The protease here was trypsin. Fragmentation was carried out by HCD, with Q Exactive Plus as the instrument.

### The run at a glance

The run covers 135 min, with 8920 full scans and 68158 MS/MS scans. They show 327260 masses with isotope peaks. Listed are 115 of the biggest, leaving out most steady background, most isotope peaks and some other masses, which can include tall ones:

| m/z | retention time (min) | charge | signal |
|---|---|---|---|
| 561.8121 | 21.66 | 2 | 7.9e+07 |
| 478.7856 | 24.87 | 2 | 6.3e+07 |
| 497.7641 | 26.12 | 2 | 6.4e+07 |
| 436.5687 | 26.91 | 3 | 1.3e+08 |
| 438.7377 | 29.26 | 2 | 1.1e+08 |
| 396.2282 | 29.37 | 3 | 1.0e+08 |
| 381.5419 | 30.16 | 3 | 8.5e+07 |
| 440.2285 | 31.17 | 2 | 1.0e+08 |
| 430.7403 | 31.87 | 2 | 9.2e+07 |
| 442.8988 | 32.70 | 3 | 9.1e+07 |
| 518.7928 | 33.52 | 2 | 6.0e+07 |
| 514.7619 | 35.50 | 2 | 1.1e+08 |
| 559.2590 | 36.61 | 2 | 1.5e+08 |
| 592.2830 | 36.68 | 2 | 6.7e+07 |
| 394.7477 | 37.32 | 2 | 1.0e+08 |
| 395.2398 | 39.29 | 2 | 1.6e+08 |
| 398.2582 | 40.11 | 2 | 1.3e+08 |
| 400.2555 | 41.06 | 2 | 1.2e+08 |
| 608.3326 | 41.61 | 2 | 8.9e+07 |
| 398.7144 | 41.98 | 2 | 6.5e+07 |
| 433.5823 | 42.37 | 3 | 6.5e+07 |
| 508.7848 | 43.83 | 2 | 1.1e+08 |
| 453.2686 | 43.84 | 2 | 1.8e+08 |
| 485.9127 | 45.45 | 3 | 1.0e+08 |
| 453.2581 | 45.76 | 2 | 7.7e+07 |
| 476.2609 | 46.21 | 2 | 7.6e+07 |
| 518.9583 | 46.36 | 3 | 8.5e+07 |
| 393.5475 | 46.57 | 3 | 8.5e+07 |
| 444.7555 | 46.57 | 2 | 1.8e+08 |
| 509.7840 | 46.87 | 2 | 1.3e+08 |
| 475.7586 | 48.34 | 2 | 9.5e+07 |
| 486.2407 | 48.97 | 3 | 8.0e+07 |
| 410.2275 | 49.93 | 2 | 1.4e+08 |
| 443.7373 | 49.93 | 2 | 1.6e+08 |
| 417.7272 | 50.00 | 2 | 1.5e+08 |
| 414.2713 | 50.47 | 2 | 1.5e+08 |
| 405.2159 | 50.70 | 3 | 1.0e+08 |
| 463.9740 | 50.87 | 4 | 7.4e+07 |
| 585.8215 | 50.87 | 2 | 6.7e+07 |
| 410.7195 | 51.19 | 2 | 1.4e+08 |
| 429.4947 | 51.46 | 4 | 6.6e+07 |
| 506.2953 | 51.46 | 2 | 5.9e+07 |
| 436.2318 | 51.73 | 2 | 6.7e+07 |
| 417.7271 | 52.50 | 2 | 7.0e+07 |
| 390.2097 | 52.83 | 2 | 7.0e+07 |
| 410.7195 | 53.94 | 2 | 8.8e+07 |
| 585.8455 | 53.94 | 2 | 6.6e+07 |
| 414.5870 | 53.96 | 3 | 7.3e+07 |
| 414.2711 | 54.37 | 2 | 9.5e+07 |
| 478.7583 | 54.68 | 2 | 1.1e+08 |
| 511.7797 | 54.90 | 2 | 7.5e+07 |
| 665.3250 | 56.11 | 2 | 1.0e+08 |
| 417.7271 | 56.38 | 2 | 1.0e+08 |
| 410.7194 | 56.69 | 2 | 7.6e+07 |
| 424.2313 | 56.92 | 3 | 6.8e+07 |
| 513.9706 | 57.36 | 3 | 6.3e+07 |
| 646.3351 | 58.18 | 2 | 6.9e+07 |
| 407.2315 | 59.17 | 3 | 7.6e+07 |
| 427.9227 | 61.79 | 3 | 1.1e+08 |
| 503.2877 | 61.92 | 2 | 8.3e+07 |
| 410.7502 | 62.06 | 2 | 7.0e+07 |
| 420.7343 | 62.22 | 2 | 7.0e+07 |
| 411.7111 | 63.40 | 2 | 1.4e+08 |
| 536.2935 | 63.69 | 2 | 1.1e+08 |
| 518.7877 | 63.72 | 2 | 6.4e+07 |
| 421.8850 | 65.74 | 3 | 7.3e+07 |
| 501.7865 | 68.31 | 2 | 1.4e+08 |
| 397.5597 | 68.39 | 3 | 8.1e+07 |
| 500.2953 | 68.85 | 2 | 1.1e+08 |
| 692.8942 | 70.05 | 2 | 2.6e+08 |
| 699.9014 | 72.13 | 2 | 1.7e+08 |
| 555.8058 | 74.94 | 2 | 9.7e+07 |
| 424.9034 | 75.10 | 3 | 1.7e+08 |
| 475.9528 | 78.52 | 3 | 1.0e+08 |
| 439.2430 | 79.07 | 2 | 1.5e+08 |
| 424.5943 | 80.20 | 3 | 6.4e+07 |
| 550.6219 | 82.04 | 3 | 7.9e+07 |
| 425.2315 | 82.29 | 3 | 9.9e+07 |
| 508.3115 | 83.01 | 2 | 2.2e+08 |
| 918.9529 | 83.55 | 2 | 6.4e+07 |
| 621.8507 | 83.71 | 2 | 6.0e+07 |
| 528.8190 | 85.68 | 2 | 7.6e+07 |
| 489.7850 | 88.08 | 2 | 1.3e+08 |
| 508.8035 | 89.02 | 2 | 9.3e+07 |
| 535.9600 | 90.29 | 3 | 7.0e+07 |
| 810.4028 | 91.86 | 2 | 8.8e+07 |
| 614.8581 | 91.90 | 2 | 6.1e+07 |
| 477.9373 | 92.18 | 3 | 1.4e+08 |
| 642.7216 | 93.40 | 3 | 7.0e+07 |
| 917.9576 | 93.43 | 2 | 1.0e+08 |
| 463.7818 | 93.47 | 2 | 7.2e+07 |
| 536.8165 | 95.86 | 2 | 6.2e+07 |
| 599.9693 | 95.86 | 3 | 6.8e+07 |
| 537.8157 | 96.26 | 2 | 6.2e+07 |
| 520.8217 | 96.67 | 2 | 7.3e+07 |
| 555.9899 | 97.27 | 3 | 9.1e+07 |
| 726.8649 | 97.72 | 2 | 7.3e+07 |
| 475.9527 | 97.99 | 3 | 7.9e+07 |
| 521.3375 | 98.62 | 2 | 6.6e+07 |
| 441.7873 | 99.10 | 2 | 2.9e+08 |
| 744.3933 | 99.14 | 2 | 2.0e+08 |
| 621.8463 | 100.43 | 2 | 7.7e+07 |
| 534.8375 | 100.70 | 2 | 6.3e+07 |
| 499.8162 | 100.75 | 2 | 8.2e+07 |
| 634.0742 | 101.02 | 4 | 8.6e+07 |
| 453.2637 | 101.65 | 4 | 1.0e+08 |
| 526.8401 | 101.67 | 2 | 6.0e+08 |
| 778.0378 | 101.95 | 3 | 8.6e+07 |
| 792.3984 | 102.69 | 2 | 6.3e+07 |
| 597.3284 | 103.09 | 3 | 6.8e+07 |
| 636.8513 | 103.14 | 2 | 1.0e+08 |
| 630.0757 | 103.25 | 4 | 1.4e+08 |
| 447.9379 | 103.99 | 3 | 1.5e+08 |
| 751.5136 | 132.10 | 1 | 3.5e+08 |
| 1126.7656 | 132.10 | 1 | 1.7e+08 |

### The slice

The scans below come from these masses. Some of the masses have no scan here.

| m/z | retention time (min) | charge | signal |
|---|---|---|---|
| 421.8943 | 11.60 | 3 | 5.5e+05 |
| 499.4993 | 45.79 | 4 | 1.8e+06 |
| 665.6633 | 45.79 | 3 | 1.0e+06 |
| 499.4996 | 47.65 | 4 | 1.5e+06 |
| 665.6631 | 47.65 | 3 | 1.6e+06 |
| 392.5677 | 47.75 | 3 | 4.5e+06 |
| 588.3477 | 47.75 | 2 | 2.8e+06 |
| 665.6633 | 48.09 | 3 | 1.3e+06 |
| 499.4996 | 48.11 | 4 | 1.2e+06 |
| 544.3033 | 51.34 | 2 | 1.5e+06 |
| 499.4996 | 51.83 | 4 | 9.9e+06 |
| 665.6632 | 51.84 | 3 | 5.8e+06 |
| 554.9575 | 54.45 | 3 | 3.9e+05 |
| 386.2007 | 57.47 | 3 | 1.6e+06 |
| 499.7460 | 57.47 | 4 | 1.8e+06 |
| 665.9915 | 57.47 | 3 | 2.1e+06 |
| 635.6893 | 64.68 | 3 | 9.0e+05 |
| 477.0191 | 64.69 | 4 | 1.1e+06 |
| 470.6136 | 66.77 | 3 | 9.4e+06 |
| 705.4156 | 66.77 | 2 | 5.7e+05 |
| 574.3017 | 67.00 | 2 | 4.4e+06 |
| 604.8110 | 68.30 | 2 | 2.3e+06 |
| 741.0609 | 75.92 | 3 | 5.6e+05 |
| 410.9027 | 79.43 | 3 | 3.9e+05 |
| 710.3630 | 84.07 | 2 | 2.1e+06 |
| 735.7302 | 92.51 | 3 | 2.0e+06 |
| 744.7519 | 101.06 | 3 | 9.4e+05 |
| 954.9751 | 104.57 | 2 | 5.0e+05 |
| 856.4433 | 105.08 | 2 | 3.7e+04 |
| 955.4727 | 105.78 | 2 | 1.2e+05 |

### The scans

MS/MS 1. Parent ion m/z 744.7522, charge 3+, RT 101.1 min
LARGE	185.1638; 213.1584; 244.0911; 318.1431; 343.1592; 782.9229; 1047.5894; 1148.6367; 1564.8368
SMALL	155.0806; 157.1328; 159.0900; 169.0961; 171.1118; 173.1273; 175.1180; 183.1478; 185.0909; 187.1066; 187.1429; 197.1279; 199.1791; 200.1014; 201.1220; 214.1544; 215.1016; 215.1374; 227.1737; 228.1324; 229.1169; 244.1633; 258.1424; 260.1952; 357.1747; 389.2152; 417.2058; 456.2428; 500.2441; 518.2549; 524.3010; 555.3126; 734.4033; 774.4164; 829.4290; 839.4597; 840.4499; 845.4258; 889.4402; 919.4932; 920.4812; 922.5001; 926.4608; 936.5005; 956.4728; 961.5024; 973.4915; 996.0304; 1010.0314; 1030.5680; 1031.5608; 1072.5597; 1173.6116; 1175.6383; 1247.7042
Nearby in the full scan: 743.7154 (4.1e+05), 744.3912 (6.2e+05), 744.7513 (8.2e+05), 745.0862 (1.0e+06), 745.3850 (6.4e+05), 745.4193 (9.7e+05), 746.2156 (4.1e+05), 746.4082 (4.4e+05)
Peaks accounted for:
  155.08 PG internal
  173.13 VT-CO internal
  185.16 a2
  187.11 VD-CO internal
  187.14 TL-CO internal
  197.13 TL-H2O internal
  201.12 VT internal
  213.16 b2
  215.10 VD internal
  215.14 TL internal
  244.09 DQ internal
  260.20 y2
  318.14 PGY internal
  343.16 VDQ internal
  357.17 DQI internal
  456.24 LVDQ internal
  518.25 PGYVT internal
  524.30 y9^2
  555.31 b5
  734.40 y13^2
  774.42 y14-NH3^2
  782.92 y14^2
  839.46 y15^2
  936.50 b17^2
  1030.57 y9-NH3
  1047.59 y9
  1148.64 y10
  1247.70 y11
  1564.84 y14
Putative peptide: VLVDQIPGYVTPQGRTFTLK - 0.90

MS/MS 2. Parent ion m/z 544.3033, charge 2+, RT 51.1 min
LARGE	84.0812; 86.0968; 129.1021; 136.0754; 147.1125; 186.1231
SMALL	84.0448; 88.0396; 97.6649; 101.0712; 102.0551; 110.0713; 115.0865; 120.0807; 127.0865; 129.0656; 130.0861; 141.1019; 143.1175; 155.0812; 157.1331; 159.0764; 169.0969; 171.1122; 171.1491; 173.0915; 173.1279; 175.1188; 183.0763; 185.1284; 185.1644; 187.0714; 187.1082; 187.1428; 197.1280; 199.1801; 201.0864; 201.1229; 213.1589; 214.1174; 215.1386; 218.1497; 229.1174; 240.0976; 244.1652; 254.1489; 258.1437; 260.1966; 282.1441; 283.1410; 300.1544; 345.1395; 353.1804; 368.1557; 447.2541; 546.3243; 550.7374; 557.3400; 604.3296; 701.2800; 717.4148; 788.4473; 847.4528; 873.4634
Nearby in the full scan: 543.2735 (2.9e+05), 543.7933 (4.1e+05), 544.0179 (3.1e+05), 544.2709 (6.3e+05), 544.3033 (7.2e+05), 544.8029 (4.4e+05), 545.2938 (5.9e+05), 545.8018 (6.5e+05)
Peaks accounted for:
  84.04 immonium E-H2O
  84.08 immonium K-NH3
  86.10 immonium L/I
  101.07 immonium Q
  102.06 a1
  129.10 y1-H2O
  130.09 y1-NH3
  147.11 y1
  173.09 a2
  183.08 b2-H2O
  201.09 b2
  260.20 y2
  282.14 b3-H2O
  300.15 b3
  345.14 SEQ internal
  353.18 b4-H2O
  604.33 y5
  717.41 y6
  788.45 y7
Putative peptide: EAVAISEQIK - 0.99

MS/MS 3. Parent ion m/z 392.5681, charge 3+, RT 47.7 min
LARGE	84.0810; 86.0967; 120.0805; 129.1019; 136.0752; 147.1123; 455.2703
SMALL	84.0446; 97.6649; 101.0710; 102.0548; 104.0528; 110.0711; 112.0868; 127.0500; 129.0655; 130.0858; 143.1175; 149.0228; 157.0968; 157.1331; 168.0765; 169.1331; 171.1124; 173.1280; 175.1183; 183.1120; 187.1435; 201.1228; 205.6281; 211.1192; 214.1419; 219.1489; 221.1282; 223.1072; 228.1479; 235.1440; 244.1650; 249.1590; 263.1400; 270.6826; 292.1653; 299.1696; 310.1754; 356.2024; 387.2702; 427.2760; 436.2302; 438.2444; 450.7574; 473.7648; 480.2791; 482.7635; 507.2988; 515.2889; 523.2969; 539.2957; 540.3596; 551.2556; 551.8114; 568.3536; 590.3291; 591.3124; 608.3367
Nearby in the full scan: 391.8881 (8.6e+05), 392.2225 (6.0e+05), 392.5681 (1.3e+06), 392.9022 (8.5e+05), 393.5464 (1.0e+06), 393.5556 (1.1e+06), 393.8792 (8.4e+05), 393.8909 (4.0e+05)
Peaks accounted for:
  84.04 immonium Q-NH3
  84.08 immonium K-NH3
  86.10 immonium L/I
  101.07 immonium Q
  112.09 immonium R-NH3
  129.10 y1-H2O
  130.09 y1-NH3
  136.08 immonium Y
  143.12 GL-CO internal
  147.11 y1
  171.11 GL internal
  211.12 b2-NH3
  292.17 y2-H2O
  299.17 LQG internal
  310.18 y2
  356.20 b3
  427.28 a4
  438.24 b4-NH3
  455.27 b4
  480.28 y4
  515.29 b9^2
  540.36 a5
  568.35 b5
  591.31 y5-NH3
  608.34 y5
Putative peptide: ARQVLQGLYK - 0.99

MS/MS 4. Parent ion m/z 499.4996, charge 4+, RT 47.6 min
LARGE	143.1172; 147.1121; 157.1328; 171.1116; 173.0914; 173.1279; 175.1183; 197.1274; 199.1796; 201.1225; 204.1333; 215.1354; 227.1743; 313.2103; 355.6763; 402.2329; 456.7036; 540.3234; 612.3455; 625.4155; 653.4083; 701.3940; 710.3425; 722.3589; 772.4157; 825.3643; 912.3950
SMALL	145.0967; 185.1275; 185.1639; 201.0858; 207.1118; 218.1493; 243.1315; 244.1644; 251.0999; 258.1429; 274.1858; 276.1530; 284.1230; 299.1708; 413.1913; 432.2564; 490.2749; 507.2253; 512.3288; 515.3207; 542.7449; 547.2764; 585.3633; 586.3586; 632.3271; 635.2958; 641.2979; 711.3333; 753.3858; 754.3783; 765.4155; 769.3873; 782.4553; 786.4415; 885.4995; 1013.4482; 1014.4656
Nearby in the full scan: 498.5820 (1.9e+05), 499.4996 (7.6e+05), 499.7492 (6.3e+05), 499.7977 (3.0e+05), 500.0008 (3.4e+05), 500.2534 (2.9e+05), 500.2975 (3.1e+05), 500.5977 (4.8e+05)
Peaks accounted for:
  147.11 y1
  157.13 a2
  185.13 b2
  258.14 y2-H2O
  276.15 y2
  355.68 y5^2
  413.19 y6^2
  432.26 y3
  456.70 y7^2
  507.23 y8^2
  512.33 a5
  540.32 b5
  542.74 y9^2
  547.28 y4
  625.42 a6
  653.41 b6
  710.34 y5
  765.42 b7-NH3
  782.46 b7
  825.36 y6
  912.40 y7
  1013.45 y8
Putative peptide: AIRAQIEEATSDYDREK - 0.99

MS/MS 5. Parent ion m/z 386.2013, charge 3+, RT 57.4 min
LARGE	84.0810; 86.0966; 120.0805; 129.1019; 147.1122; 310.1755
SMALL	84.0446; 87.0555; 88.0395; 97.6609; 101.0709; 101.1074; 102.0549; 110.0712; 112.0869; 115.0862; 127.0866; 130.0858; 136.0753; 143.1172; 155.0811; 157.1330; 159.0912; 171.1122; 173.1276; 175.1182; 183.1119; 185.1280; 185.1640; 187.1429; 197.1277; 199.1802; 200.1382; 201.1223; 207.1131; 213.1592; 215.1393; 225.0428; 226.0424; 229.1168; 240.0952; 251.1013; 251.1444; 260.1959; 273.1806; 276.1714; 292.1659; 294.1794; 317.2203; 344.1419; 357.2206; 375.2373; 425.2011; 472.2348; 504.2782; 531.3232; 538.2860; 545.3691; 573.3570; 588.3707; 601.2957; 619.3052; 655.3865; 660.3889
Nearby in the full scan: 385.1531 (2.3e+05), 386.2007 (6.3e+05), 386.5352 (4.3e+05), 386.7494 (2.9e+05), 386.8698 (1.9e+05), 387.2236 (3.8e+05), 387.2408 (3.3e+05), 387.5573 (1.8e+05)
Peaks accounted for:
  84.04 immonium E-H2O
  84.08 immonium K-NH3
  86.10 immonium L/I
  88.04 immonium D
  101.11 immonium K
  102.05 immonium E
  120.08 immonium F
  129.10 y1-H2O
  130.09 y1-NH3
  136.08 immonium Y
  147.11 y1
  201.12 VE-CO internal
  229.12 VE internal
  276.17 b2
  292.17 y2-H2O
  310.18 y2
  344.14 VED internal
  375.24 b3
  425.20 y3
  472.23 KVED internal
  504.28 b4
  538.29 y4
  601.30 b5-H2O
  619.31 b5
Putative peptide: FKVEDIN(deam)YK - 0.99

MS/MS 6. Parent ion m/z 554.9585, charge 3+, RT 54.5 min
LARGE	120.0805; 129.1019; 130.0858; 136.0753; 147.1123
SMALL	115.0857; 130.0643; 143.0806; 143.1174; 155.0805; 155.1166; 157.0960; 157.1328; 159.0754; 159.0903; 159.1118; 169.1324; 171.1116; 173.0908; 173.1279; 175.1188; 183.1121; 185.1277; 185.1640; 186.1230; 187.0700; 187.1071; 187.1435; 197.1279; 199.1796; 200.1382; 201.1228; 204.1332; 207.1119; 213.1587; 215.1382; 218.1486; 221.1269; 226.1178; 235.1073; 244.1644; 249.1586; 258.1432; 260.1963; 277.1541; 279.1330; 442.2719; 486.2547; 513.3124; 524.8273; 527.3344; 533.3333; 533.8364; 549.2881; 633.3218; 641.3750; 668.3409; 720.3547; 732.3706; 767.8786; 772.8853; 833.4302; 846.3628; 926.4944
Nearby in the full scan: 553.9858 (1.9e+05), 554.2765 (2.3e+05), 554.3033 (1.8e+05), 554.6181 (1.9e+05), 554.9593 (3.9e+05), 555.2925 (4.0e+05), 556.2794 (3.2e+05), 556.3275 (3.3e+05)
Peaks accounted for: no assignments
Putative peptide: none found

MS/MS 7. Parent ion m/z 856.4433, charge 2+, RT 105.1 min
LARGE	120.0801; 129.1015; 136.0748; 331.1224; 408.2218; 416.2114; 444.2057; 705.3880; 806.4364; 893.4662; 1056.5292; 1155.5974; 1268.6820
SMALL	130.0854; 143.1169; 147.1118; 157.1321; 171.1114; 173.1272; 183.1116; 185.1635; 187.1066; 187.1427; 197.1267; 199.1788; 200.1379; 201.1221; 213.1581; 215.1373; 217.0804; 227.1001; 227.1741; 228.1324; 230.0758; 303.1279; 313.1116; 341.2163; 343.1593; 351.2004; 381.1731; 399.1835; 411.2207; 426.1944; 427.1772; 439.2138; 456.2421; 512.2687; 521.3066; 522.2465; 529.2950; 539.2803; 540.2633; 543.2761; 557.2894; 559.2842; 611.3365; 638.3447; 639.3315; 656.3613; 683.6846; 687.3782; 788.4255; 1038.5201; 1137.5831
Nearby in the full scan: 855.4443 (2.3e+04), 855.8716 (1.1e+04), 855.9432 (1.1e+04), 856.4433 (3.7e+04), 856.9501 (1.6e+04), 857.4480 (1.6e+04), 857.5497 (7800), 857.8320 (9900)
Peaks accounted for:
  120.08 immonium F
  129.10 y1-H2O
  130.09 y1-NH3
  136.07 immonium Y
  143.12 LG-CO internal
  147.11 y1
  171.11 LG internal
  173.13 SL-CO internal
  183.11 SL-H2O internal
  185.16 LV-CO internal
  199.18 LL-CO internal
  200.14 NL-CO internal
  201.12 SL internal
  213.16 LV internal
  217.08 b2
  227.17 LL internal
  228.13 NL internal
  230.08 DN internal
  303.13 a3
  313.11 b3-H2O
  331.12 b3
  341.22 NLL internal
  343.16 DNL internal
  351.20 y3
  408.22 y4
  416.21 a4
  426.19 b4-H2O
  427.18 b4-NH3
  444.21 b4
  456.24 DNLL internal
  521.31 y5
  529.30 a5
  539.28 b5-H2O
  540.26 b5-NH3
  557.29 b5
  559.28 PSLGGF internal
  638.34 b6-H2O
  639.33 b6-NH3
  656.36 b6
  687.38 y7-H2O
  705.39 y7
  788.43 y8-H2O
  806.44 y8
  893.47 y9
  1038.52 y10-H2O
  1056.53 y10
  1137.58 y11-H2O
  1155.60 y11
  1268.68 y12
Putative peptide: TDNLLVYSTPSLGGFK - 0.90

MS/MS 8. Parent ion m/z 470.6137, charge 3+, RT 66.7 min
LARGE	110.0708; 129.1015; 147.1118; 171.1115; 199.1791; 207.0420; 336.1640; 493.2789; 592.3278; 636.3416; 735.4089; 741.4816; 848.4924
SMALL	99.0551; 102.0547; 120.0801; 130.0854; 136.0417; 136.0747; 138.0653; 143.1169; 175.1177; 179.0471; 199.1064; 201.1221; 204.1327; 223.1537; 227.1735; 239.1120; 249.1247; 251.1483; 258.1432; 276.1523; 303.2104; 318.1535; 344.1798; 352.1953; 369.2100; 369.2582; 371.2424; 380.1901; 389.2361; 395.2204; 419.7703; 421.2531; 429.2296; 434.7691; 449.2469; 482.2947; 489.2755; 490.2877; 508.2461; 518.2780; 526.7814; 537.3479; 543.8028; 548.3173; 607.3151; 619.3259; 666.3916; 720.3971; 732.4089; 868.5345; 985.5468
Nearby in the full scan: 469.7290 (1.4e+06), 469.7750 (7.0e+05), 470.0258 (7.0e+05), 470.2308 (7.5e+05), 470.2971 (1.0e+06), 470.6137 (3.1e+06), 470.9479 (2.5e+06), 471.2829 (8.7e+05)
Peaks accounted for:
  102.05 immonium E
  110.07 immonium H
  120.08 immonium F
  129.10 y1-H2O
  130.09 y1-NH3
  147.11 y1
  171.11 PT-CO internal
  199.11 PT internal
  199.18 a2
  223.15 HI-CO internal
  227.17 b2
  239.11 TH internal
  251.15 HI internal
  303.21 y2
  318.15 PTH-H2O internal
  336.16 PTH internal
  352.20 THI internal
  395.22 y10^3
  449.25 IPTH internal
  489.28 y4
  493.28 y8^2
  543.80 y9^2
  548.32 PTHIV internal
  592.33 y10^2
  636.34 y5
  735.41 y6
  848.49 y7
  985.55 y8
Putative peptide: LIPTHIVFGERK - 0.99

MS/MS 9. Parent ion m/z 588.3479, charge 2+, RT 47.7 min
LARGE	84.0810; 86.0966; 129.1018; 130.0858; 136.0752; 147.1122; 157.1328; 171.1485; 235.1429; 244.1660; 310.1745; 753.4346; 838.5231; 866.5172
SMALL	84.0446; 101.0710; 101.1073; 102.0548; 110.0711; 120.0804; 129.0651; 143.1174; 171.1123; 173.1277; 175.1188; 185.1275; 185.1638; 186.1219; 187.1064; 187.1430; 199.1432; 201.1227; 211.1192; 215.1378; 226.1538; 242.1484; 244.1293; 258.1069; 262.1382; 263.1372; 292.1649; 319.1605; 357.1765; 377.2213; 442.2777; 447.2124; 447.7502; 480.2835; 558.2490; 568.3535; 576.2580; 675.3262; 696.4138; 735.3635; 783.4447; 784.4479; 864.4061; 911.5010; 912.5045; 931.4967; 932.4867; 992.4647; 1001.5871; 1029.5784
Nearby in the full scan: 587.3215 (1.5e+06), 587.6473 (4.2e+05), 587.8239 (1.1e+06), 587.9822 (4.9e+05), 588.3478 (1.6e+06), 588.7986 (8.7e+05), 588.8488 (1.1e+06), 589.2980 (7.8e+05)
The same neutral mass as scan 3, in a different charge state and at about the same time. Shared peaks include that scan's b5, y1, y2 and y4.
Peaks accounted for:
  84.04 immonium Q-NH3
  84.08 immonium K-NH3
  86.10 immonium L/I
  101.07 immonium Q
  101.11 immonium K
  129.10 y1-H2O
  130.09 y1-NH3
  136.08 immonium Y
  147.11 y1
  211.12 b2-NH3
  292.16 y2-H2O
  310.17 y2
  377.22 b7^2
  480.28 y4
  568.35 b5
  696.41 b6
  753.43 b7
  838.52 a8
  866.52 b8
  1001.59 a9
  1029.58 b9
Putative peptide: ARQVLQGLYK - 0.99

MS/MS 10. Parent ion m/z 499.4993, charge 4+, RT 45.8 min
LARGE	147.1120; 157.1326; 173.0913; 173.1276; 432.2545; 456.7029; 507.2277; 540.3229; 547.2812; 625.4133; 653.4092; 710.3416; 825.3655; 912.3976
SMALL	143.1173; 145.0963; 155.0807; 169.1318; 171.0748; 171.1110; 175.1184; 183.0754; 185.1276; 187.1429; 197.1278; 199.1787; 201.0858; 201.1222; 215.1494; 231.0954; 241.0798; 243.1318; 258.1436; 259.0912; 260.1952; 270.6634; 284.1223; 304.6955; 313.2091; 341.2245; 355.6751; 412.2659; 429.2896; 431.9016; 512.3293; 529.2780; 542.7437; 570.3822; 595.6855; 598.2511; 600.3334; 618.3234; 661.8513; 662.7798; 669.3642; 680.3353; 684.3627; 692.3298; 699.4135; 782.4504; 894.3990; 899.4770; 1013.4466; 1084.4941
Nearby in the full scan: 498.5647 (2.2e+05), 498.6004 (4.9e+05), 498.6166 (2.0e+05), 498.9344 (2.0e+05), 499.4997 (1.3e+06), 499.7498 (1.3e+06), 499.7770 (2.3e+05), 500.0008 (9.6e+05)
The same precursor as scan 4, but 2 min earlier. Recurring here: scan 4's y5, y5^2, y6, y7, y7^2, y8, y8^2 and y9^2.
Peaks accounted for:
  145.10 AT-CO internal
  147.11 y1
  155.08 AT-H2O internal
  157.13 a2
  173.09 AT internal
  183.08 EA-H2O internal
  185.13 b2
  201.09 EA internal
  231.10 EE-CO internal
  241.08 EE-H2O internal
  243.13 IE internal
  258.14 y2-H2O
  259.09 EE internal
  270.66 b5^2
  341.22 b3
  355.68 y5^2
  412.27 b4
  432.25 y3
  456.70 y7^2
  507.23 y8^2
  512.33 a5
  529.28 y4-H2O
  540.32 b5
  542.74 y9^2
  547.28 y4
  625.41 a6
  653.41 b6
  662.78 y11-H2O^2
  692.33 y5-H2O
  710.34 y5
  782.45 b7
  825.37 y6
  894.40 y7-H2O
  912.40 y7
  1013.45 y8
  1084.49 y9
Putative peptide: AIRAQIEEATSDYDREK - 0.99

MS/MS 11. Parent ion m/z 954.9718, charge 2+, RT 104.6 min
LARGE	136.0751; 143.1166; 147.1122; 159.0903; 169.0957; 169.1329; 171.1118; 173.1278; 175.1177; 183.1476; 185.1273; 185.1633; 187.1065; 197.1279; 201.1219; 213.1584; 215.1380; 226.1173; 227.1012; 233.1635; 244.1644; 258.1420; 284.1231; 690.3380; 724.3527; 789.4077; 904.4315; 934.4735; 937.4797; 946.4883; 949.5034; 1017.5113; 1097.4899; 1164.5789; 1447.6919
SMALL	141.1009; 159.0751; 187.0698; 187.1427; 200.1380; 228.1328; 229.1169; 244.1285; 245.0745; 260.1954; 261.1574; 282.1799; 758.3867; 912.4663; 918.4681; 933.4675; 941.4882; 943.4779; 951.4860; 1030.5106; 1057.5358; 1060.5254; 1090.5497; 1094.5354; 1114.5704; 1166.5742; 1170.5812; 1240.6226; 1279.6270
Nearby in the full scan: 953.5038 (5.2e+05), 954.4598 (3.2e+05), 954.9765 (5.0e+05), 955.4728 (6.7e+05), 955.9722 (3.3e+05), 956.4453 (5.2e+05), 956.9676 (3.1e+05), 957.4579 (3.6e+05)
Peaks accounted for:
  147.11 y1
  226.12 ATA-H2O internal
  233.16 a2
  244.13 ATA internal
  258.14 y2-H2O
  261.16 b2
  284.12 PAN(deam) internal
  690.34 y8
  724.35 y15^2
  789.41 y9
  904.43 y10
  1017.51 y11
  1164.58 y12
  1279.63 y13
  1447.69 y15
Putative peptide: LFGGSPAN(deam)FLDVGGGATAEK - 0.90

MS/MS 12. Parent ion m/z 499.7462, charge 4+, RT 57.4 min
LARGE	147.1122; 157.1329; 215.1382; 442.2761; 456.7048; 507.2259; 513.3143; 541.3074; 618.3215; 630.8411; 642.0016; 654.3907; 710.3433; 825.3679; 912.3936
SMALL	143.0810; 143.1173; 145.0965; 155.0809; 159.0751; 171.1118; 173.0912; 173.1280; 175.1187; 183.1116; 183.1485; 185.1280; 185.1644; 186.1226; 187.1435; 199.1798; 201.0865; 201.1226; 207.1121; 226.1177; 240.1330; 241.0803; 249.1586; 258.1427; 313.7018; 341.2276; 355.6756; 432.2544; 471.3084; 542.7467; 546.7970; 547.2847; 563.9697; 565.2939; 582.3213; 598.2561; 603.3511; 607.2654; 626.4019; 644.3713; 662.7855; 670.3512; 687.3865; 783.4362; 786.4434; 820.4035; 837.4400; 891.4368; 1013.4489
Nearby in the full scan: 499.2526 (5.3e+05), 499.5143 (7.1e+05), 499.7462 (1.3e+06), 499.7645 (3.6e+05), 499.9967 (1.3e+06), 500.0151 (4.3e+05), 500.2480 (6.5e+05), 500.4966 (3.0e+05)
Against scan 4, the neutral mass is about 0.99 Da heavier. The peaks in common include scan 4's y5, y5^2, y6, y7, y7^2, y8, y8^2 and y9^2. Shifted by that mass: that scan's b5 to 541.31, b6 to 654.39, b7 to 783.44.
Peaks accounted for:
  145.10 AT-CO internal
  147.11 y1
  155.08 AT-H2O internal
  157.13 a2
  173.09 AT internal
  185.13 b2
  201.09 AQ(deam) internal
  258.14 y2-H2O
  341.23 b3
  355.68 y5^2
  432.25 y3
  456.70 y7^2
  507.23 y8^2
  513.31 a5
  541.31 b5
  542.75 y9^2
  547.28 y4
  607.27 y10^2
  654.39 b6
  662.79 y11-H2O^2
  710.34 y5
  783.44 b7
  825.37 y6
  912.39 y7
  1013.45 y8
Putative peptide: AIRAQ(deam)IEEATSDYDREK - 0.98

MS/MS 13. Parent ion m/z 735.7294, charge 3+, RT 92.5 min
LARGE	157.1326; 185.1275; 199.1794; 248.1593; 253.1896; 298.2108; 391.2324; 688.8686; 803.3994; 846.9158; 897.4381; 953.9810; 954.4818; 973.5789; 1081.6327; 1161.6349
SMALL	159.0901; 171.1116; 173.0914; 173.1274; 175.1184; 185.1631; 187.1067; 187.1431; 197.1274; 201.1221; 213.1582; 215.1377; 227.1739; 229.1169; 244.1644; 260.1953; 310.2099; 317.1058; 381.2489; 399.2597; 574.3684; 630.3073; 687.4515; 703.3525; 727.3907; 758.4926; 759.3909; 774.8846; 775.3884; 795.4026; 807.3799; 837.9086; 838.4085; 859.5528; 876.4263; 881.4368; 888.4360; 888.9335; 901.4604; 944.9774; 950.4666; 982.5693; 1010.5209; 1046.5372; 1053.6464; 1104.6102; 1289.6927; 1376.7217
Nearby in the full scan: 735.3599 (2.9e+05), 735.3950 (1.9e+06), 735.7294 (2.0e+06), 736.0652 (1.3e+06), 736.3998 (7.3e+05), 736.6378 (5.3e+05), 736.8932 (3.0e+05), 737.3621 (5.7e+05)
Peaks accounted for:
  157.13 a2
  171.11 AV internal
  173.09 TA internal
  185.13 b2
  187.14 LT-CO internal
  197.13 LT-H2O internal
  199.18 IL-CO internal
  201.12 y4-NH3^2
  215.14 LT internal
  227.17 IL internal
  248.16 y2
  298.21 b3
  317.11 SGGD internal
  399.26 AILT internal
  574.37 y5
  687.45 y6
  688.87 y13^2
  758.49 y7
  774.88 y15^2
  775.39 y15^2 M+1
  803.40 y16^2
  837.91 y17-H2O^2
  838.41 y17-NH3^2
  846.92 y17^2
  888.44 y18-H2O^2
  888.93 y18-NH3^2
  897.44 y18^2
  944.98 y19-H2O^2
  953.98 y19^2
  954.48 y19^2 M+1
  973.58 y9
  1010.52 y20^2
  1104.61 y10
  1161.63 y11
  1289.69 y12
  1376.72 y13
Putative peptide: IAILTSGGDSQGMNTAIRAVTK selected as M+1 - 0.99

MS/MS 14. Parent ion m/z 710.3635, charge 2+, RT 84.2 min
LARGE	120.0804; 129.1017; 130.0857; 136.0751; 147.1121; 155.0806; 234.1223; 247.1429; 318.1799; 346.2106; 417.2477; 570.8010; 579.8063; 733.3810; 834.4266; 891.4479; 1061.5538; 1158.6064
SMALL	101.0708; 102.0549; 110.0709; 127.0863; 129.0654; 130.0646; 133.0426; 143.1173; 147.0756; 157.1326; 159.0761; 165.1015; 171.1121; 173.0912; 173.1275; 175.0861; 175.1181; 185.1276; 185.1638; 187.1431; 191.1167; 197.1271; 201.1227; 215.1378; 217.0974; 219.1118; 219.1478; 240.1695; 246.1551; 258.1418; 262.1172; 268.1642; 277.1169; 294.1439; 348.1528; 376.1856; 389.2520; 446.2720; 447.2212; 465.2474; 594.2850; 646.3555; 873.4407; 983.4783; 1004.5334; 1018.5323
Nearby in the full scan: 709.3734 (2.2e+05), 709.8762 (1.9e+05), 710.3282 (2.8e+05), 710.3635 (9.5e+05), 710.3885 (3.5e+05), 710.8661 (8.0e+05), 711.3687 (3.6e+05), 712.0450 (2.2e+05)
Peaks accounted for:
  102.05 immonium E
  120.08 immonium F
  127.09 PG-CO internal
  143.12 GI-CO internal
  155.08 PG internal
  157.13 LA-CO internal
  159.08 GT internal
  171.11 GI internal
  173.13 SL-CO internal
  175.12 y1
  185.13 LA internal
  201.12 SL internal
  234.12 a2
  246.16 y2
  262.12 b2
  268.16 PGI internal
  446.27 y4
  570.80 y12-H2O^2
  579.81 y12^2
  646.36 y6
  733.38 y7
  834.43 y8
  873.44 y9-H2O
  891.45 y9
  1004.53 y10
  1061.55 y11
  1158.61 y12
Putative peptide: NFPGIGTSAESLAR - 0.99

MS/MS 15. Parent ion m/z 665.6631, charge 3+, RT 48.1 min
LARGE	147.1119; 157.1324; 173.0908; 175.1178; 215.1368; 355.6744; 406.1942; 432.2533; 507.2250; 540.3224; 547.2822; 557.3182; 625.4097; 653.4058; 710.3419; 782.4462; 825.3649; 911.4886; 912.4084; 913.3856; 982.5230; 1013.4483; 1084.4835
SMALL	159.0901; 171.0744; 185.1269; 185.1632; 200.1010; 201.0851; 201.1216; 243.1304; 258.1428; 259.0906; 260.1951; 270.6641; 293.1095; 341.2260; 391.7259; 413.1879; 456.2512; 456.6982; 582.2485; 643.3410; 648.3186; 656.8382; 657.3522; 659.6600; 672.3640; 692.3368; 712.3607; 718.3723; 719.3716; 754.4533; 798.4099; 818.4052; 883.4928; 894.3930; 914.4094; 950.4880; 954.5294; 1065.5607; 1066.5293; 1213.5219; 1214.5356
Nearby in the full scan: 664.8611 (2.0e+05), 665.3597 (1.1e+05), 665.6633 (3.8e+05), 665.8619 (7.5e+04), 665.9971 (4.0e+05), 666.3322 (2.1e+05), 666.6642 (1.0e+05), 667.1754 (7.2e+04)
Same neutral mass as scan 10, in a different charge state, but 2 min later. Recurring here: that scan's y5, y5^2, y6, y7, y7^2, y8, y8^2 and y9.
Peaks accounted for:
  147.11 y1
  157.13 a2
  173.09 AT internal
  185.13 b2
  200.10 AQ internal
  201.09 EA internal
  215.14 IE-CO internal
  243.13 IE internal
  258.14 y2-H2O
  259.09 EE internal
  270.66 b5^2
  341.23 b3
  355.67 y5^2
  391.73 b7^2
  413.19 y6^2
  432.25 y3
  456.25 b8^2
  456.70 y7^2
  507.23 y8^2
  540.32 b5
  547.28 y4
  625.41 a6
  653.41 b6
  659.66 p-H2O^3
  692.34 y5-H2O
  710.34 y5
  754.45 a7
  782.45 b7
  825.36 y6
  883.49 a8
  894.39 y7-H2O
  911.49 b8
  912.41 y7
  954.53 a9
  982.52 b9
  1013.45 y8
  1065.56 b10-H2O
  1084.48 y9
  1213.52 y10
  1214.54 y10 M+1
Putative peptide: AIRAQIEEATSDYDREK - 0.99

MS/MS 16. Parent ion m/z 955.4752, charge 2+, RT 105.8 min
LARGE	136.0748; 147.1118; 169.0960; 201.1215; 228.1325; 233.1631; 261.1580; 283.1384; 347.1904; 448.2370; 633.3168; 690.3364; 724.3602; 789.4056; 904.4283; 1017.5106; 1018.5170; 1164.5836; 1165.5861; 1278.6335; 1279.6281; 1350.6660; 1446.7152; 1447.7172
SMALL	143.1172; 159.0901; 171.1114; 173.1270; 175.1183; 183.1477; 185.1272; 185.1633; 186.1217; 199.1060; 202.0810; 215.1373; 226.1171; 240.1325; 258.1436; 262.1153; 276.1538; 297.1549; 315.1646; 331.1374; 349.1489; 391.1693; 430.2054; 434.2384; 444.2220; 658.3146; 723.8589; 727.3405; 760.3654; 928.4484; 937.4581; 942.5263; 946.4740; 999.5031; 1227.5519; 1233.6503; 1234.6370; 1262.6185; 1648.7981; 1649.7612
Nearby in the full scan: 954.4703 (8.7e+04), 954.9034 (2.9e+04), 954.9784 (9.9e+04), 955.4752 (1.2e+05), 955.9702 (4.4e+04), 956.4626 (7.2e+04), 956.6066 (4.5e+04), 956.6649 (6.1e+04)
Peaks accounted for:
  147.11 y1
  169.10 PA internal
  202.08 GGS internal
  233.16 a2
  258.14 y2-H2O
  261.16 b2
  262.12 NF internal
  276.15 y2
  283.14 PAN internal
  347.19 y3
  349.15 FGGS internal
  430.21 PANF internal
  444.22 b5-H2O
  448.24 y4
  633.32 y7
  658.31 PANFLD internal
  690.34 y8
  723.86 y15^2
  724.36 y15^2 M+1
  727.34 b8-NH3
  789.41 y9
  904.43 y10
  999.50 y11-H2O
  1017.51 y11
  1018.52 y11 M+1
  1164.58 y12
  1165.59 y12 M+1
  1278.63 y13
  1279.63 y13 M+1
  1446.72 y15
  1447.72 y15 M+1
Putative peptide: LFGGSPANFLDVGGGATAEK selected as M+2 - 0.55; or LFGGSPAN(deam)FLDVGGGATAEK selected as M+1 - 0.35

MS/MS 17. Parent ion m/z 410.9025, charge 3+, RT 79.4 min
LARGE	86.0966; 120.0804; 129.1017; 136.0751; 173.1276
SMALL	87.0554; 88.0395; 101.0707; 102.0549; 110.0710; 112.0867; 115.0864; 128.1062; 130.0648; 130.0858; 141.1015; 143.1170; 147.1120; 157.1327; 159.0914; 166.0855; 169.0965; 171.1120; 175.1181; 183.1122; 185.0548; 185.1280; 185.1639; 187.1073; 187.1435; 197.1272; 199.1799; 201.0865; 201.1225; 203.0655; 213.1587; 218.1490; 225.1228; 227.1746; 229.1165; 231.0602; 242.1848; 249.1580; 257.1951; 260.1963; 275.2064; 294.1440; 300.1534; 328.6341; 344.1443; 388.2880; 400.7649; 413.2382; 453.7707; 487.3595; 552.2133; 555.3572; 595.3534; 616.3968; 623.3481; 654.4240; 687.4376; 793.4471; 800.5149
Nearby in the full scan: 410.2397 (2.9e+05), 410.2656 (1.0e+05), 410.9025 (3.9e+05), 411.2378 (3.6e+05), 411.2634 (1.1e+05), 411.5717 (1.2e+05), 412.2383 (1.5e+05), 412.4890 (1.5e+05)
Peaks accounted for:
  86.10 immonium L/I
  88.04 immonium D
  102.05 immonium E
  129.10 y1-H2O
  130.09 y1-NH3
  147.11 y1
  157.13 LA-CO internal
  173.13 a2
  183.11 b2-H2O
  185.13 LA internal
  185.16 VI-CO internal
  201.09 AE internal
  201.12 b2
  203.07 DD-CO internal
  213.16 VI internal
  229.12 ID internal
  231.06 DD internal
  242.18 IK internal
  257.20 y2-H2O
  275.21 y2
  300.15 DLA internal
  344.14 IDD internal
  388.29 y3
  400.76 y7^2
  413.24 LAEV internal
  487.36 y4
  616.40 y5
  687.44 y6
  800.51 y7
Putative peptide: SIDDLAEVIKK - 0.99

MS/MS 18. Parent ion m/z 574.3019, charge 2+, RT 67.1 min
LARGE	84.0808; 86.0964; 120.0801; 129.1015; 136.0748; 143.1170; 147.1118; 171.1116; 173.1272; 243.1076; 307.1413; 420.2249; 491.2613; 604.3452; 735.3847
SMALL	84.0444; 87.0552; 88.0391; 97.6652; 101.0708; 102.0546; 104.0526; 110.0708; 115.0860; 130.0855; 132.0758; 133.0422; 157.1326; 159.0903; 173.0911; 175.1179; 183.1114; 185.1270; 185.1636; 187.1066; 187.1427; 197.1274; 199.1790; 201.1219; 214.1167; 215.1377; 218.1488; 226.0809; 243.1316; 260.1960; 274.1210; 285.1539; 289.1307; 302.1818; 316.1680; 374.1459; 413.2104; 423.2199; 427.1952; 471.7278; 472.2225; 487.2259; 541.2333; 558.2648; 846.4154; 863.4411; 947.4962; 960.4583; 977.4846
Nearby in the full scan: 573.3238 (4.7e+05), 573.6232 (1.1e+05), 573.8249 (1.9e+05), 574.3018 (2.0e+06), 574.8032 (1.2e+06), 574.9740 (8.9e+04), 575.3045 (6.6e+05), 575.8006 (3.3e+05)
Peaks accounted for:
  84.04 immonium Q-NH3
  84.08 immonium K-NH3
  86.10 immonium L/I
  87.06 immonium N
  101.07 immonium Q
  104.05 immonium M
  129.10 y1-H2O
  130.09 y1-NH3
  133.04 immonium C(cam)
  143.12 a2
  147.11 y1
  157.13 LA-CO internal
  171.11 b2
  185.13 LA internal
  214.12 VN internal
  243.11 NQ internal
  274.12 LC(cam) internal
  285.15 b3
  289.13 y2-H2O
  307.14 y2
  316.17 MLA internal
  374.15 NQM internal
  413.21 b4
  420.22 y3
  491.26 y4
  604.35 y5
  735.38 y6
  846.42 y7-NH3
  863.44 y7
  960.46 y8-NH3
  977.48 y8
Putative peptide: AVNQMLALC(cam)K - 0.99

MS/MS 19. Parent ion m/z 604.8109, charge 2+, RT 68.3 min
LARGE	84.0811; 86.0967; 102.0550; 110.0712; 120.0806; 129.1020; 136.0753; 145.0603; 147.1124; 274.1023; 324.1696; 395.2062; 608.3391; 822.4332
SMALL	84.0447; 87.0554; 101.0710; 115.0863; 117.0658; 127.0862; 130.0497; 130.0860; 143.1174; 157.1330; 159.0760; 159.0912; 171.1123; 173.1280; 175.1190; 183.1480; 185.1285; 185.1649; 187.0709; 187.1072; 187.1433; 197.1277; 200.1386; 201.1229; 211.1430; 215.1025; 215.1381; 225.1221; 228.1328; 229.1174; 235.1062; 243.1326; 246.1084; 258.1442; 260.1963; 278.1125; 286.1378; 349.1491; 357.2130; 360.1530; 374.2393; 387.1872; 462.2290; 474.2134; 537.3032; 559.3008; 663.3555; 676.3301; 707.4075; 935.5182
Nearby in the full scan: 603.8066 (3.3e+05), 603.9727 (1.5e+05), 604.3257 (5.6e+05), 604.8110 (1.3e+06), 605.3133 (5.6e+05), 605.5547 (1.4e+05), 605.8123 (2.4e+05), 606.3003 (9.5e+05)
Peaks accounted for:
  84.04 immonium E-H2O
  84.08 immonium K-NH3
  86.10 immonium L/I
  87.06 immonium N
  102.06 immonium E
  117.07 a2
  129.10 y1-H2O
  130.09 y1-NH3
  136.08 immonium Y
  143.12 VA-CO internal
  145.06 b2
  147.11 y1
  159.08 GE-CO internal
  171.11 VA internal
  187.07 GE internal
  187.11 DV-CO internal
  200.14 NL-CO internal
  201.12 ID-CO internal
  215.10 DV internal
  215.14 EI-CO internal
  225.12 EI-H2O internal
  228.13 NL internal
  229.12 ID internal
  235.11 AY internal
  243.13 EI internal
  246.11 a3
  260.20 y2
  274.10 b3
  278.11 YN internal
  286.14 DVA internal
  349.15 AYN internal
  357.21 y3-NH3
  374.24 y3
  387.19 b4
  537.30 y4
  608.34 y5
  707.41 y6
  822.43 y7
  935.52 y8
Putative peptide: SGEIDVAYNLK - 0.99

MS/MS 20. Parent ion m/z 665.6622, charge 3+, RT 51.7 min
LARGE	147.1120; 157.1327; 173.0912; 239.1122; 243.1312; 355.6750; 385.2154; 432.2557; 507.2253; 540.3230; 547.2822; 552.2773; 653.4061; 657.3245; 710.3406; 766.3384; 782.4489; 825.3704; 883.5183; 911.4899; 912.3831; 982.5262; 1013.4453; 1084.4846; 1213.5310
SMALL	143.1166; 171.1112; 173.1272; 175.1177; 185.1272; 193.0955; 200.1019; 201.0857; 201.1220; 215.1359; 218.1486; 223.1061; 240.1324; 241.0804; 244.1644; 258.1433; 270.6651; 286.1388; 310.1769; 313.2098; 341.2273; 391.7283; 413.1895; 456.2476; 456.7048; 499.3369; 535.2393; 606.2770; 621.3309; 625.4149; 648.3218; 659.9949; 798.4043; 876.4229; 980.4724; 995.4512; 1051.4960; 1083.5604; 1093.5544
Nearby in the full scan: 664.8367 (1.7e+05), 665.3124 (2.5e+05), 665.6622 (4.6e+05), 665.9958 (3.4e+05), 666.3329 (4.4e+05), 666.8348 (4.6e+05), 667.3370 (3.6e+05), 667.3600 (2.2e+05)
Same precursor as scan 15, but 4 min later. Recurring here: that scan's y5^2, y6, y6^2, y7^2, y8, y8^2, y9 and y10.
Peaks accounted for:
  147.11 y1
  157.13 a2
  173.09 AT internal
  185.13 b2
  200.10 AQ internal
  201.09 EA internal
  215.14 IE-CO internal
  243.13 IE internal
  258.14 y2-H2O
  270.67 b5^2
  341.23 b3
  355.68 y5^2
  391.73 b7^2
  413.19 y6^2
  432.26 y3
  456.25 b8^2
  456.70 y7^2
  507.23 y8^2
  540.32 b5
  547.28 y4
  625.41 a6
  653.41 b6
  710.34 y5
  782.45 b7
  825.37 y6
  911.49 b8
  982.53 b9
  1013.45 y8
  1084.48 y9
  1213.53 y10
Putative peptide: AIRAQIEEATSDYDREK - 0.99

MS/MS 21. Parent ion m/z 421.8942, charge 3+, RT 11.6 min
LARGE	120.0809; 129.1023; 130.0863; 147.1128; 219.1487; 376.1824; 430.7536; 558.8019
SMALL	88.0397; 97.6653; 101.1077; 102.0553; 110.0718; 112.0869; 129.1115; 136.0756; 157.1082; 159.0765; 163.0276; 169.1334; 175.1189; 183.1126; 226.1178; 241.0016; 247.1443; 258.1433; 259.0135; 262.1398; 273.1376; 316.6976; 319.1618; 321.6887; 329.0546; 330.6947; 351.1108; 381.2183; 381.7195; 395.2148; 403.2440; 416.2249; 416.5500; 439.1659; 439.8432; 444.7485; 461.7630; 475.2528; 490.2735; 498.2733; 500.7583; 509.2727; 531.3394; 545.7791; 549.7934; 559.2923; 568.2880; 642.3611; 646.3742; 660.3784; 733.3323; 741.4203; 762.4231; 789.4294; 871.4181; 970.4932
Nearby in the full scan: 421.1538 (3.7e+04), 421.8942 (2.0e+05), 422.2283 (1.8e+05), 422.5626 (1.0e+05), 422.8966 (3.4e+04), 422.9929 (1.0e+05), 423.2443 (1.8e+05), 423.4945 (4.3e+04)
Peaks accounted for:
  88.04 immonium D
  101.11 immonium K
  102.06 immonium E
  112.09 immonium R-NH3
  120.08 immonium F
  129.10 y1-H2O
  130.09 y1-NH3
  147.11 y1
  219.15 a2
  247.14 b2
  258.14 KE internal
  262.14 y2
  319.16 y3
  321.69 b5-H2O^2
  330.69 b5^2
  376.18 y4
  395.21 b6^2
  403.24 b3
  416.22 p-NH3^3
  444.75 b7^2
  475.25 y5
  500.76 y9-NH3^2
  509.27 y9^2
  531.34 b4
  549.79 y10-H2O^2
  558.80 y10^2
  559.29 b10^2
  642.36 b5-H2O
  660.38 b5
  733.33 y7
  789.43 b6
Putative peptide: FVRKEEVGGDK - 0.99

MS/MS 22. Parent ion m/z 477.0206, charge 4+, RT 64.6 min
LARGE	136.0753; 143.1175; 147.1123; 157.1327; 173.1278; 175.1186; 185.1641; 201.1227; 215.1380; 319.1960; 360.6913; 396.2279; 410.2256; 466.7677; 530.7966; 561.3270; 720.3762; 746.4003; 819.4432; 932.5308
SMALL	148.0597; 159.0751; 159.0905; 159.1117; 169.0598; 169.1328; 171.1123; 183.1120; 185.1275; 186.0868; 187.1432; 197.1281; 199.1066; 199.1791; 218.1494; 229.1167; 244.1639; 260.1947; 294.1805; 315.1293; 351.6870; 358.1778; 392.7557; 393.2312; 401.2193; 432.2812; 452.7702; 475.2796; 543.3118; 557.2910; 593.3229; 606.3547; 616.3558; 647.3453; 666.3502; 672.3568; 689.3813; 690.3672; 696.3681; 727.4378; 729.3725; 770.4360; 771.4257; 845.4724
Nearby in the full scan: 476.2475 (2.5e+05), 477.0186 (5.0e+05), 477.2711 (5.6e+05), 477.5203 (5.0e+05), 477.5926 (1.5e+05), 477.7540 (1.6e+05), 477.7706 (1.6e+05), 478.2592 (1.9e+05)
Peaks accounted for:
  147.11 y1
  171.11 PT-CO internal
  186.09 GQ internal
  187.14 IT-CO internal
  197.13 IT-H2O internal
  199.11 PT internal
  201.12 y2-NH3
  215.14 IT internal
  218.15 y2
  229.12 EV internal
  315.13 GQE internal
  319.20 y3
  351.69 b6-H2O^2
  360.69 b6^2
  393.23 b3
  401.22 b7-H2O^2
  410.23 b7^2
  432.28 y4
  466.77 b8^2
  530.80 b9^2
  543.31 y5-H2O
  561.33 y5
  672.36 y6-NH3
  689.38 y6
  720.38 b6
  729.37 y7-NH3
  746.40 y7
  819.44 b7
  845.47 y8
  932.53 b8
Putative peptide: VRHPTEVLQVGQEITAK - 0.99

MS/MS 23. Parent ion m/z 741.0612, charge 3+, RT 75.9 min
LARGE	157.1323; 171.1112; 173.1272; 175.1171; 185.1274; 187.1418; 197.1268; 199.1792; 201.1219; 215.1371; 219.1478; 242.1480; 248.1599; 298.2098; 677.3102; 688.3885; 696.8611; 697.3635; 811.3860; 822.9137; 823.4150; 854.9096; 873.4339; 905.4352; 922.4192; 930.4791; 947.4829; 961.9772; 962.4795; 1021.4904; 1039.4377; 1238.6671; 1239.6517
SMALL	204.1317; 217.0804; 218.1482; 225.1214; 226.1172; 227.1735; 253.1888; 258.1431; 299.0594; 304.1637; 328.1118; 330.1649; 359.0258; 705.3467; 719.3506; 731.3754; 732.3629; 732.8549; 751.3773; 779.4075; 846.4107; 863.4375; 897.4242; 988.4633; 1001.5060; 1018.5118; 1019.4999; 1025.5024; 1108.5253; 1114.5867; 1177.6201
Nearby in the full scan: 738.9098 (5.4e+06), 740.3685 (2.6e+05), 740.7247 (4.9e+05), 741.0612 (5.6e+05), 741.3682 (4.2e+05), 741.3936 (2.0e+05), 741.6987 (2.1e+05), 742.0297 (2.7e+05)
Peaks accounted for:
  157.13 a2
  185.13 b2
  201.12 y4-NH3^2
  248.16 y2
  298.21 b3
  696.86 y13^2
  697.36 y13^2 M+1
  811.39 y16^2
  822.91 y17-CH4SO^2
  823.42 y17-CH4SO^2 M+1
  846.41 y17-NH3^2
  854.91 y17^2
  873.43 y18-CH4SO^2
  905.44 y18^2
  961.98 y19^2
  962.48 y19^2 M+1
  1018.51 y20^2
  1025.50 b11-H2O
  1177.62 y11
Putative peptide: IAILTSGGDSQGM(ox)NTAIRAVTK selected as M+1 - 0.90

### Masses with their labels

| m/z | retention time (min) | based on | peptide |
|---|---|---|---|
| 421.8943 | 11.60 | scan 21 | FVRKEEVGGDK |
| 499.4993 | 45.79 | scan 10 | AIRAQIEEATSDYDREK |
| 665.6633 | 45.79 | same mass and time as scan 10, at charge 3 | AIRAQIEEATSDYDREK |
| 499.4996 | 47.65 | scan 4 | AIRAQIEEATSDYDREK |
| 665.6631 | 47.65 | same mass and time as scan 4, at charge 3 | AIRAQIEEATSDYDREK |
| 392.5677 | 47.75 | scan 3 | ARQVLQGLYK |
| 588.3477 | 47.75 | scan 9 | ARQVLQGLYK |
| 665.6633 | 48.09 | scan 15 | AIRAQIEEATSDYDREK |
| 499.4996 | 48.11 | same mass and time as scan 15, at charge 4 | AIRAQIEEATSDYDREK |
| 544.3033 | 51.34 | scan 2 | EAVAISEQIK |
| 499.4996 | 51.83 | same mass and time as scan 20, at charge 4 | AIRAQIEEATSDYDREK |
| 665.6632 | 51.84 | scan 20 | AIRAQIEEATSDYDREK |
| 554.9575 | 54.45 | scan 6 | unknown |
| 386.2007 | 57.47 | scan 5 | FKVEDIN(deam)YK |
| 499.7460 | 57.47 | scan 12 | AIRAQ(deam)IEEATSDYDREK |
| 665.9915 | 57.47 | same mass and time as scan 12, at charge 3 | AIRAQ(deam)IEEATSDYDREK |
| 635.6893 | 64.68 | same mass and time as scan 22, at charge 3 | VRHPTEVLQVGQEITAK |
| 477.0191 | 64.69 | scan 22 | VRHPTEVLQVGQEITAK |
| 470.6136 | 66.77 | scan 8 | LIPTHIVFGERK |
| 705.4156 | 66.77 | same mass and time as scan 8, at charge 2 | LIPTHIVFGERK |
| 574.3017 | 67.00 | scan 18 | AVNQMLALC(cam)K |
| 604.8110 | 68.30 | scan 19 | SGEIDVAYNLK |
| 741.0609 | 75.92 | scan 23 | IAILTSGGDSQGM(ox)NTAIRAVTK selected as M+1 |
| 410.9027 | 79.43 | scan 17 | SIDDLAEVIKK |
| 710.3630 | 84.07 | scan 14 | NFPGIGTSAESLAR |
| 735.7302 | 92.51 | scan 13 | IAILTSGGDSQGMNTAIRAVTK selected as M+1 |
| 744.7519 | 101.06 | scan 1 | VLVDQIPGYVTPQGRTFTLK |
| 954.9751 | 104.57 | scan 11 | LFGGSPAN(deam)FLDVGGGATAEK |
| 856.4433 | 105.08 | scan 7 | TDNLLVYSTPSLGGFK |
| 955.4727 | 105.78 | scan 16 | LFGGSPANFLDVGGGATAEK selected as M+2 (uncertain) |